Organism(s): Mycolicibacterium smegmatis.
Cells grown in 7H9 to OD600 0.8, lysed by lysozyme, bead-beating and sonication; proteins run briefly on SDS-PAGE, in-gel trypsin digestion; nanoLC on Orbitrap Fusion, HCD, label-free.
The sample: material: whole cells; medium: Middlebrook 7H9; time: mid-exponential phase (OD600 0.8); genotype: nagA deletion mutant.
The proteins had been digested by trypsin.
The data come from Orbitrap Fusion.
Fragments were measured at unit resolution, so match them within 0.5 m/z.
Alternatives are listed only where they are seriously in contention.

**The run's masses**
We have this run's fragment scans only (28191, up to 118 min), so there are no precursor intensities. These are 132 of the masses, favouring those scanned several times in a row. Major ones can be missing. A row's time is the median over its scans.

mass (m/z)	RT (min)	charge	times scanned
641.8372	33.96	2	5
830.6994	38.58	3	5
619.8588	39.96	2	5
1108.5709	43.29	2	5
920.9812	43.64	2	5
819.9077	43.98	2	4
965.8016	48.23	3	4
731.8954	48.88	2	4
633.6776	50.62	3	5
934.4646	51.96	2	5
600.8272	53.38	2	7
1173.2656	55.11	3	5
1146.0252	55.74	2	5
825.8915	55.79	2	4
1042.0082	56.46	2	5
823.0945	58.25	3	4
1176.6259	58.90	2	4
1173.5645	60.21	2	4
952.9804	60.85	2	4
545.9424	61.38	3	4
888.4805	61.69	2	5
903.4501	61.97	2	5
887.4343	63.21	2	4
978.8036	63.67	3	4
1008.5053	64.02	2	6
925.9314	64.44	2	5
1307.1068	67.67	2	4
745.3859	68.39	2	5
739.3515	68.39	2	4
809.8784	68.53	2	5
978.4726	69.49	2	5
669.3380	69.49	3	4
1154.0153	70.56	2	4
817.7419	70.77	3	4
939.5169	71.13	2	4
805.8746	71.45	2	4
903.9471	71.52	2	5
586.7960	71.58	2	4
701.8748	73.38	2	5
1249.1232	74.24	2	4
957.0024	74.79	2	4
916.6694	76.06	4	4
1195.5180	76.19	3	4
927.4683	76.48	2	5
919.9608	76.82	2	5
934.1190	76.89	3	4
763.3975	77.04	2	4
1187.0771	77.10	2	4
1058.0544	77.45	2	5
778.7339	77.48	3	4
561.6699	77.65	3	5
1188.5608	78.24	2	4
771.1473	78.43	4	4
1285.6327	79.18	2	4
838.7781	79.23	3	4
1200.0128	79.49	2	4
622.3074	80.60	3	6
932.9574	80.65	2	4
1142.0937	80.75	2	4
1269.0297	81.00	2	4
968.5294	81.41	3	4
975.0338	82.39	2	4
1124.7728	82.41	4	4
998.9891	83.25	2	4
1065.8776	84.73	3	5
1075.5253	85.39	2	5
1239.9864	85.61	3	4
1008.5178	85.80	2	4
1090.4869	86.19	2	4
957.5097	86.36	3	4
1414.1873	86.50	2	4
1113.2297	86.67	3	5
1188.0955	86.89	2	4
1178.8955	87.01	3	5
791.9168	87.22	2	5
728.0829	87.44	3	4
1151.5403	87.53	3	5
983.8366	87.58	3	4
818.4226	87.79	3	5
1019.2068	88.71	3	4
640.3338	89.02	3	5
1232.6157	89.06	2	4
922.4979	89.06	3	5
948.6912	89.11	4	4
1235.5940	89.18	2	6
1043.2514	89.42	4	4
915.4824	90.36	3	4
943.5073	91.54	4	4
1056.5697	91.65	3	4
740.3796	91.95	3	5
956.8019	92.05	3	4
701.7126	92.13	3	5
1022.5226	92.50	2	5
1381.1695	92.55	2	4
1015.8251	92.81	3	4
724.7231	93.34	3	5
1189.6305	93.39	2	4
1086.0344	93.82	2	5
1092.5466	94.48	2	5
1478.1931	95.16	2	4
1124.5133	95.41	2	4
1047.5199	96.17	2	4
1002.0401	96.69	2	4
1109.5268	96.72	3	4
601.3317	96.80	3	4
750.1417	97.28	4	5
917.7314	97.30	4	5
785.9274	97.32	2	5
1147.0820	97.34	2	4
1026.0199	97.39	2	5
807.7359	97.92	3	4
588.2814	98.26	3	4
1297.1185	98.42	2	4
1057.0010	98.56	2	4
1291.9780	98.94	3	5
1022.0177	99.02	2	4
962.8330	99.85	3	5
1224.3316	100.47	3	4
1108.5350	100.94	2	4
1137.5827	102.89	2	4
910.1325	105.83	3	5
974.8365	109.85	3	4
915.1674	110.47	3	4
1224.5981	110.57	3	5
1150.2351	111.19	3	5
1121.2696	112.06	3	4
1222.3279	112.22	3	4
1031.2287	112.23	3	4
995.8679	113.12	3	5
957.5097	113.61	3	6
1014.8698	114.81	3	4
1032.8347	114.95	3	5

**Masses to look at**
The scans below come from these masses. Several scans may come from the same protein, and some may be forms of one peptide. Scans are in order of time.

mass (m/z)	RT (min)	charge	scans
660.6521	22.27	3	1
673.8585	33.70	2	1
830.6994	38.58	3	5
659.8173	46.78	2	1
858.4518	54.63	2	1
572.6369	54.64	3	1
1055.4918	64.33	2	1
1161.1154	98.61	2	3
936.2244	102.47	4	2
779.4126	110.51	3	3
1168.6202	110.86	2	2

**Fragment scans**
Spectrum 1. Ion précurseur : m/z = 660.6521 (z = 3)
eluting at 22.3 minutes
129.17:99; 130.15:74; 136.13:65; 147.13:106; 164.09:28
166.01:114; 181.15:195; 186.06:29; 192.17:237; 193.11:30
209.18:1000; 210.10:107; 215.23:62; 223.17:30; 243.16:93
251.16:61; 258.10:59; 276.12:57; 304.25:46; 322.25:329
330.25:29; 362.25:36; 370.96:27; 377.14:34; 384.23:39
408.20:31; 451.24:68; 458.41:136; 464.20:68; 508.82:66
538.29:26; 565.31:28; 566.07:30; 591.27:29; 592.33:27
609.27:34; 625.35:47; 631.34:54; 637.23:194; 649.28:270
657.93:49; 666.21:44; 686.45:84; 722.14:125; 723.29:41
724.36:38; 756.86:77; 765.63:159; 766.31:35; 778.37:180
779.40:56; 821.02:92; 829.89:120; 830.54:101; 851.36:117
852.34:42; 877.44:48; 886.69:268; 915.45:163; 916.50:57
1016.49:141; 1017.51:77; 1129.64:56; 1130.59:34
ID: AHLESAGGQLTHEGQSTEK (prob. 0.99)
Protein: DNA protection during starvation protein (dps, A0R692)
Ions assigned: 147.13: y1 | 276.12: y2 | 377.14: y3 | 464.20: y4 | 649.28: y6 | 778.37: y7 | 915.45: y8 | 458.41: y8(2+) | 1016.49: y9 | 508.82: y9(2+) | 1129.64: y10 | 565.31: y10(2+) | 686.45: y13(2+) | 722.14: y14(2+) | 765.63: y15(2+) | 829.89: y16(2+) | 886.69: y17(2+) | 637.23: y18(3+) | 209.18: b2 | 322.25: b3 | 451.24: b4 | 538.29: b5 | 609.27: b6 | 362.25: b8(2+) | 851.36: b9 | 129.17: y1-H2O | 258.10: y2-H2O | 631.34: y6-H2O | 821.02: y16-H2O(2+) | 877.44: y17-H2O(2+) | 304.25: b3-H2O | 181.15: a2 | 779.40: y7 M+1 | 852.34: b9 M+1 | 916.50: y8 M+1 | 1017.51: y9 M+1 | 1130.59: y10 M+1

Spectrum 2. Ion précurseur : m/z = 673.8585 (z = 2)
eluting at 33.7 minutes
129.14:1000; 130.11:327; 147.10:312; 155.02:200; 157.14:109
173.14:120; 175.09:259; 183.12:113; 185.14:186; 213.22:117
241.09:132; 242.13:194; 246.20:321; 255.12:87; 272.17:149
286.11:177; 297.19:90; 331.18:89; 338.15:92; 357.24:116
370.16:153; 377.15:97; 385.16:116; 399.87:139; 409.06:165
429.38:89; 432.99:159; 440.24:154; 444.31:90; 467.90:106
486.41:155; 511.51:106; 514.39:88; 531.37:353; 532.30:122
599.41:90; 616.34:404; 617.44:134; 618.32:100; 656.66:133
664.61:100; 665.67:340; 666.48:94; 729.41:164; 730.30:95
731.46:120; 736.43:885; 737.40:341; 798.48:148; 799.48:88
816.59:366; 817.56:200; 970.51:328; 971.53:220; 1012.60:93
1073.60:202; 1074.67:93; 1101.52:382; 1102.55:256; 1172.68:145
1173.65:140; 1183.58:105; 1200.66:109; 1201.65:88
ID: RGSVTDLSPGMVK (prob. 0.99)
Protein: Methyltransferase, UbiE/COQ5 family protein (MSMEG_1049, A0QRA8)
Ions assigned: 147.10: y1 | 246.20: y2 | 377.15: y3 | 531.37: y5 | 618.32: y6 | 731.46: y7 | 616.34: b6 | 729.41: b7 | 816.59: b8 | 970.51: b10 | 1101.52: b11 | 1200.66: b12 | 798.48: b8-H2O | 1183.58: b12-NH3 | 129.14: a1 | 1073.60: a11 | 1172.68: a12 or y12-H2O | 665.67: precursor-NH3(2+) | 532.30: y5 M+1 | 617.44: b6 M+1 | 730.30: b7 M+1 | 799.48: b8-H2O M+1 | 817.56: b8 M+1 | 971.53: b10 M+1 | 1102.55: b11 M+1 | 1201.65: b12 M+1

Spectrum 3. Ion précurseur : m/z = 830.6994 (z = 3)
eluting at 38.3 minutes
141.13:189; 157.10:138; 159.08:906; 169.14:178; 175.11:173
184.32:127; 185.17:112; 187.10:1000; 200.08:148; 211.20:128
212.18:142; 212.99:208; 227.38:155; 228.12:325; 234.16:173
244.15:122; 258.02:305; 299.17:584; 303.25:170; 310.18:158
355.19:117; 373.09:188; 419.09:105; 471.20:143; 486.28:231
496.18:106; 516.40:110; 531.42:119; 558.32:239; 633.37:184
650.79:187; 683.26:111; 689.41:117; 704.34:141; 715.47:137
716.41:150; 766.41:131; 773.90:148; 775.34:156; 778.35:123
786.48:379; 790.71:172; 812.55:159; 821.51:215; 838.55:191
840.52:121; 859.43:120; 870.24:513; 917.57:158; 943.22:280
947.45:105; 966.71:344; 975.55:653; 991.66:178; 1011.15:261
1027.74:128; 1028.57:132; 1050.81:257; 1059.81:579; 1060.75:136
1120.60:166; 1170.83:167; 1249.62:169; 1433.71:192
ID: DAADPAPNPHATAEEVEAAM(ox)HDSK (prob. 0.99)
Protein: Methyltransferase, UbiE/COQ5 family protein (MSMEG_1049, A0QRA8)
Ions assigned: 234.16: y2 | 175.11: y3(2+) | 486.28: y4 | 633.37: y5 | 704.34: y6 | 775.34: y7 | 1433.71: y13 | 821.51: y15(2+) | 870.24: y16(2+) | 975.55: y18(2+) | 650.79: y18(3+) | 1011.15: y19(2+) | 1059.81: y20(2+) | 187.10: b2 | 258.02: b3 | 373.09: b4 | 812.55: y15-H2O(2+) | 966.71: y18-H2O(2+) | 169.14: b2-H2O | 355.19: b4-H2O | 159.08: a2

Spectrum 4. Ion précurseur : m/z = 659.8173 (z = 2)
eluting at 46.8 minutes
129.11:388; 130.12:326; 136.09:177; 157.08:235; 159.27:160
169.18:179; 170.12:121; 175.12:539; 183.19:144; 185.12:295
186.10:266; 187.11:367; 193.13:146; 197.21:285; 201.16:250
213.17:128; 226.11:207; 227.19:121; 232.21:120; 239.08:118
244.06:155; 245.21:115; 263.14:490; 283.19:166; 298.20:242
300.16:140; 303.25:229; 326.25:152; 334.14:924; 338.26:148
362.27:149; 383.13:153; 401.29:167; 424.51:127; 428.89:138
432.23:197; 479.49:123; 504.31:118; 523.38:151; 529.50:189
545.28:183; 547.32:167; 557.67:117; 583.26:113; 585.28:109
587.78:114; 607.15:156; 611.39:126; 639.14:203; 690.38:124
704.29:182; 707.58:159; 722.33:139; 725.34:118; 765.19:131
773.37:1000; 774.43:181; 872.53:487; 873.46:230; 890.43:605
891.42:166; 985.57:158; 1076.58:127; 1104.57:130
ID: FDAIVPEDEQR (prob. 0.99)
Protein: Methyltransferase, UbiE/COQ5 family protein (MSMEG_1049, A0QRA8)
Ions assigned: 175.12: y1 | 303.25: y2 | 432.23: y3 | 547.32: y4 | 773.37: y6 | 872.53: y7 | 985.57: y8 | 263.14: b2 | 334.14: b3 | 157.08: y1-H2O | 774.43: y6 M+1 | 873.46: y7 M+1

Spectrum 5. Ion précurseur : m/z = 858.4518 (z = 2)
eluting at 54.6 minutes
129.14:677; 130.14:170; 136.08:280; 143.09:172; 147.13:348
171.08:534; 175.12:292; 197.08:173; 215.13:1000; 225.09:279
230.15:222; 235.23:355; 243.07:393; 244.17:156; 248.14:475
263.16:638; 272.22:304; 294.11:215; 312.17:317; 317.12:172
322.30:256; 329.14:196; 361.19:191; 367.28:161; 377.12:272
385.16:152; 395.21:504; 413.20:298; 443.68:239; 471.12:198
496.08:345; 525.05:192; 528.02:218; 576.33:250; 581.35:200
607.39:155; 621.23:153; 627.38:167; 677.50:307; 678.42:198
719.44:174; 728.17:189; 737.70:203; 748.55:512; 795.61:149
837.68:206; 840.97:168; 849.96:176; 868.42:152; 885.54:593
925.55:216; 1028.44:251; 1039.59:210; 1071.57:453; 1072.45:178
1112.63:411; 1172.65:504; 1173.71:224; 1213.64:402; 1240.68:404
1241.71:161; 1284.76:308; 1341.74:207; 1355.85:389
ID: ELSTLTWHATTNLTK (prob. 0.99)
Protein: Methyltransferase, UbiE/COQ5 family protein (MSMEG_1049, A0QRA8)
Ions assigned: 147.13: y1 | 248.14: y2 | 361.19: y3 | 576.33: y5 | 677.50: y6 | 748.55: y7 | 885.54: y8 | 1071.57: y9 | 1172.65: y10 | 737.70: y13(2+) | 243.07: b2 | 1039.59: b9 | 1355.85: b12 | 129.14: y1-H2O | 230.15: y2-H2O | 868.42: y8-NH3 | 225.09: b2-H2O | 312.17: b3-H2O | 413.20: b4-H2O | 627.38: b6-H2O | 215.13: a2 | 1072.45: y9 M+1 | 1173.71: y10 M+1

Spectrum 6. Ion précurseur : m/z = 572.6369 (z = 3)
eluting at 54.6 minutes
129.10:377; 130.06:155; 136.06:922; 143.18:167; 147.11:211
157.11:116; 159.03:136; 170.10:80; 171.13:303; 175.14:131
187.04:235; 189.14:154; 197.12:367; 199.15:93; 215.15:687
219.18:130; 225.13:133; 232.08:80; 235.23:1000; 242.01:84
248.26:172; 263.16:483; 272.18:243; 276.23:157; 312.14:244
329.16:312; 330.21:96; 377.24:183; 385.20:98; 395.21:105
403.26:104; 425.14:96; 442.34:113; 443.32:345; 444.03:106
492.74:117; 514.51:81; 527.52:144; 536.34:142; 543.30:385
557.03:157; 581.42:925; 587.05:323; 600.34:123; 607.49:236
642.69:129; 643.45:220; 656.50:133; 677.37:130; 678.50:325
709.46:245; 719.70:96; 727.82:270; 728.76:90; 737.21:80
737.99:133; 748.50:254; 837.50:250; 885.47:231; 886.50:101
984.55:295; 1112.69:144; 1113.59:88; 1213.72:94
The same neutral mass as scan 5, in a different charge state and at about the same time. The peaks in common include that scan's y1, y2, y6, y7 and y8.
ID: ELSTLTWHATTNLTK (prob. 0.99)
Protein: Methyltransferase, UbiE/COQ5 family protein (MSMEG_1049, A0QRA8)
Ions assigned: 147.11: y1 | 248.26: y2 | 677.37: y6 | 748.50: y7 | 885.47: y8 | 443.32: y8(2+) | 536.34: y9(2+) | 587.05: y10(2+) | 643.45: y11(2+) | 678.50: b12(2+) | 129.10: y1-H2O | 225.13: b2-H2O | 312.14: b3-H2O | 215.15: a2 | 403.26: a4 | 159.03: immonium W | 886.50: y8 M+1

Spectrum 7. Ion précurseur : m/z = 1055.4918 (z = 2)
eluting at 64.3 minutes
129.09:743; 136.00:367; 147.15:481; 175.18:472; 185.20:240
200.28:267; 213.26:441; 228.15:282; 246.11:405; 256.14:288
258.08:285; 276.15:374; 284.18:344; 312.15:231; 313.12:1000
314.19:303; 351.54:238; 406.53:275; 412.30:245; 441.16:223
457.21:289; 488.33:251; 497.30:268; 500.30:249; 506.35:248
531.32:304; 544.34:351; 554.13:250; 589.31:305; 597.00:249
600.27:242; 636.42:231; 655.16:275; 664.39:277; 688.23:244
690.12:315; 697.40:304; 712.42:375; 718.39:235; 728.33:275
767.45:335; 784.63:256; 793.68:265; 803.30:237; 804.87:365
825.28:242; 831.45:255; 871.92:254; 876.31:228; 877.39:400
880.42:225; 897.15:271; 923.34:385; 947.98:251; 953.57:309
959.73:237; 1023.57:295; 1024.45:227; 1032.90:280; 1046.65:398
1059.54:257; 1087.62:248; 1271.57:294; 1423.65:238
ID: LAQVLYHDWEAETYDEK (prob. 0.99)
Protein: Methyltransferase, UbiE/COQ5 family protein (MSMEG_1049, A0QRA8)
Ions assigned: 147.15: y1 | 276.15: y2 | 554.13: y4 | 655.16: y5 | 793.68: y12(2+) | 185.20: b2 | 313.12: b3 | 412.30: b4 | 688.23: b6 | 825.28: b7 | 728.33: b12(2+) | 129.09: y1-H2O | 258.08: y2-H2O | 497.30: a5 | 1046.65: precursor-H2O(2+) | 136.00: immonium Y

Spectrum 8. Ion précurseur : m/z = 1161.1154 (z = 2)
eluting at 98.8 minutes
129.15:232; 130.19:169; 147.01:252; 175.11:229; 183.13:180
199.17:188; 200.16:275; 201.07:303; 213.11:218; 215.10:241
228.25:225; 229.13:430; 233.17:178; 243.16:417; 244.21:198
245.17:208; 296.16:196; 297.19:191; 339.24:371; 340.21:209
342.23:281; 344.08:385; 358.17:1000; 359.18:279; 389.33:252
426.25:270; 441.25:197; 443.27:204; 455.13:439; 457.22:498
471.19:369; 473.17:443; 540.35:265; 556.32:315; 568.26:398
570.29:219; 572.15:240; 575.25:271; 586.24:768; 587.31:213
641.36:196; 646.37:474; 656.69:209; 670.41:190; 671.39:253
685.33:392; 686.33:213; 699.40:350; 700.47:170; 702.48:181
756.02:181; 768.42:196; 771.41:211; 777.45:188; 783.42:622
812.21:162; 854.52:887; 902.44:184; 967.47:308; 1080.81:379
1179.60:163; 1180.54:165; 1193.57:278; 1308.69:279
ID: LEDLDLVSQDLLIAHAGELEK (prob. 0.99)
Protein: DNA protection during starvation protein (dps, A0R692)
Ions assigned: 147.01: y1 | 389.33: y3 | 575.25: y5 | 646.37: y6 | 783.42: y7 | 854.52: y8 | 967.47: y9 | 1080.81: y10 | 1193.57: y11 | 1308.69: y12 | 812.21: y15(2+) | 243.16: b2 | 358.17: b3 | 471.19: b4 | 586.24: b5 | 699.40: b6 | 902.44: b17(2+) | 129.15: y1-H2O | 568.26: b5-H2O | 215.10: a2 | 443.27: a4 | 671.39: a6 | 359.18: b3 M+1 | 587.31: b5 M+1 | 700.47: b6 M+1

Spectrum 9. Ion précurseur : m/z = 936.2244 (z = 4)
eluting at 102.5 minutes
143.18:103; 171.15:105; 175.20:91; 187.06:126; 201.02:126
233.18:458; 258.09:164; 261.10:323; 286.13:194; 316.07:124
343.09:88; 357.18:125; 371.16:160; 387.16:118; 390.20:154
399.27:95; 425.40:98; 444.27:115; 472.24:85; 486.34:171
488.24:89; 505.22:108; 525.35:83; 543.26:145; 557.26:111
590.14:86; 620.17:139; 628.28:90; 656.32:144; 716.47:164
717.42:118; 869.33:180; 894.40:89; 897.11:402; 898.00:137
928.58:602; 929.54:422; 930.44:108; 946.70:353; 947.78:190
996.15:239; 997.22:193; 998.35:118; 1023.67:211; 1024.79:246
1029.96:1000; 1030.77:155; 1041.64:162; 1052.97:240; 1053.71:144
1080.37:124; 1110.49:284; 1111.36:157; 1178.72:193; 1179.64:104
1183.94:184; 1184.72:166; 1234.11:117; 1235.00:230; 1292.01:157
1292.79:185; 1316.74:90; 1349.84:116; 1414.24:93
ID: VADAEGIPYEDDTFDLVVGHAVLHHIPDVELSLR (prob. 0.99)
Protein: Methyltransferase, UbiE/COQ5 family protein (MSMEG_1049, A0QRA8)
Ions assigned: 175.20: y1 | 488.24: y4 | 716.47: y6 | 928.58: y8 | 1041.64: y9 | 1178.72: y10 | 897.11: y16(2+) | 946.70: y17(2+) | 996.15: y18(2+) | 1052.97: y19(2+) | 1110.49: y20(2+) | 1183.94: y21(2+) | 1234.11: y22(2+) | 1292.01: y23(2+) | 1029.96: y27(3+) | 171.15: b2 | 286.13: b3 | 357.18: b4 | 486.34: b5 | 543.26: b6 | 656.32: b7 | 1023.67: y9-H2O | 525.35: b6-H2O | 143.18: a2 | 929.54: y8 M+1 | 1179.64: y10 M+1

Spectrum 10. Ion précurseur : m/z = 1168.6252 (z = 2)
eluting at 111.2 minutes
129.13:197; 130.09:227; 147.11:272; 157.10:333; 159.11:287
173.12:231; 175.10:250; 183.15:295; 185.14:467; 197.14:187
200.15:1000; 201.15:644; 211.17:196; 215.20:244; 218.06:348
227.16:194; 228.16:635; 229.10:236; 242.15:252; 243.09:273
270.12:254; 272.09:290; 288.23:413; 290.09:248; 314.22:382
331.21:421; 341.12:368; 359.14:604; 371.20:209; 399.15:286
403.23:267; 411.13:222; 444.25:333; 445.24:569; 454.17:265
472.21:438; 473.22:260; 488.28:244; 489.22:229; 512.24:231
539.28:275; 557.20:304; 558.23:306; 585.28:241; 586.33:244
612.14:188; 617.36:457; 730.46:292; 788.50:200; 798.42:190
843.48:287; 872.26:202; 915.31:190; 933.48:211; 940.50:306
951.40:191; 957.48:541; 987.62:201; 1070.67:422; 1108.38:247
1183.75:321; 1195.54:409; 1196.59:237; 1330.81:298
ID: ALELGC(cam)GTGFFLLNLIQSGVAR (prob. 0.99)
Protein: Methyltransferase, UbiE/COQ5 family protein (MSMEG_1049, A0QRA8)
Ions assigned: 175.10: y1 | 617.36: y6 | 730.46: y7 | 843.48: y8 | 957.48: y9 | 1070.67: y10 | 1183.75: y11 | 1330.81: y12 | 185.14: b2 | 314.22: b3 | 228.16: y2-H2O | 157.10: a2 or y1-H2O

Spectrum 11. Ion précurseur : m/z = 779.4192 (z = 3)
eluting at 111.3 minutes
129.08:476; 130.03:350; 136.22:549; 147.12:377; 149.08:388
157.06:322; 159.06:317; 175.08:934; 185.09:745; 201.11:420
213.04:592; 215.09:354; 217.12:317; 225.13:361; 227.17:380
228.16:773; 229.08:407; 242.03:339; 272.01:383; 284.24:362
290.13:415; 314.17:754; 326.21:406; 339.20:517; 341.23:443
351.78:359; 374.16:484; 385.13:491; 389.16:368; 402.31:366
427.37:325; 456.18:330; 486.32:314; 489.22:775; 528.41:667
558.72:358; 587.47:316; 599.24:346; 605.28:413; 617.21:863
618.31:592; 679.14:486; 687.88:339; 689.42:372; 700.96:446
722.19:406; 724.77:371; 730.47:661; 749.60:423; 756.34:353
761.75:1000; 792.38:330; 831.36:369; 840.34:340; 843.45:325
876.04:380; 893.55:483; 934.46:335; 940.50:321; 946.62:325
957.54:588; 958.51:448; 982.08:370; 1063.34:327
Same neutral mass as scan 10, in a different charge state and at about the same time. The peaks in common include scan 10's b2, b3, y1, y6, y7, y8 and y9.
ID: ALELGC(cam)GTGFFLLNLIQSGVAR (prob. 0.99)
Protein: Methyltransferase, UbiE/COQ5 family protein (MSMEG_1049, A0QRA8)
Ions assigned: 175.08: y1 | 402.31: y4 | 489.22: y5 | 617.21: y6 | 730.47: y7 | 843.45: y8 | 957.54: y9 | 185.09: b2 | 314.17: b3 | 228.16: y2-H2O | 157.06: a2 or y1-H2O | 958.51: y9 M+1

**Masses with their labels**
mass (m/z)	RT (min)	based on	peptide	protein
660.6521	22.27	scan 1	AHLESAGGQLTHEGQSTEK	dps
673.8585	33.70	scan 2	RGSVTDLSPGMVK	Methyltransferase, UbiE/COQ5 family protein (A0QRA8)
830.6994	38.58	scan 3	DAADPAPNPHATAEEVEAAM(ox)HDSK	Methyltransferase, UbiE/COQ5 family protein (A0QRA8)
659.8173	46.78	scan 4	FDAIVPEDEQR	Methyltransferase, UbiE/COQ5 family protein (A0QRA8)
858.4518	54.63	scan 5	ELSTLTWHATTNLTK	Methyltransferase, UbiE/COQ5 family protein (A0QRA8)
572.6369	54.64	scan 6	ELSTLTWHATTNLTK	Methyltransferase, UbiE/COQ5 family protein (A0QRA8)
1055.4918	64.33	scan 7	LAQVLYHDWEAETYDEK	Methyltransferase, UbiE/COQ5 family protein (A0QRA8)
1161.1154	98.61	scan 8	LEDLDLVSQDLLIAHAGELEK	dps
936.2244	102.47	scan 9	VADAEGIPYEDDTFDLVVGHAVLHHIPDVELSLR	Methyltransferase, UbiE/COQ5 family protein (A0QRA8)
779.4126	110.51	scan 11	ALELGC(cam)GTGFFLLNLIQSGVAR	Methyltransferase, UbiE/COQ5 family protein (A0QRA8)
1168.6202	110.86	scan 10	ALELGC(cam)GTGFFLLNLIQSGVAR	Methyltransferase, UbiE/COQ5 family protein (A0QRA8)

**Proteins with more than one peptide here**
- Scans 1 and 8: 2 peptides of DNA protection during starvation protein (dps, A0R692). These scans cover residues 127-147 and 154-172 of its 183 residues.
- Scans 2, 3, 4, 5, 6, 7, 9, 10 and 11: 7 peptides of Methyltransferase, UbiE/COQ5 family protein (MSMEG_1049, A0QRA8). These scans cover residues 6-46, 63-73, 80-114, 131-164 and 192-206 of its 326 residues.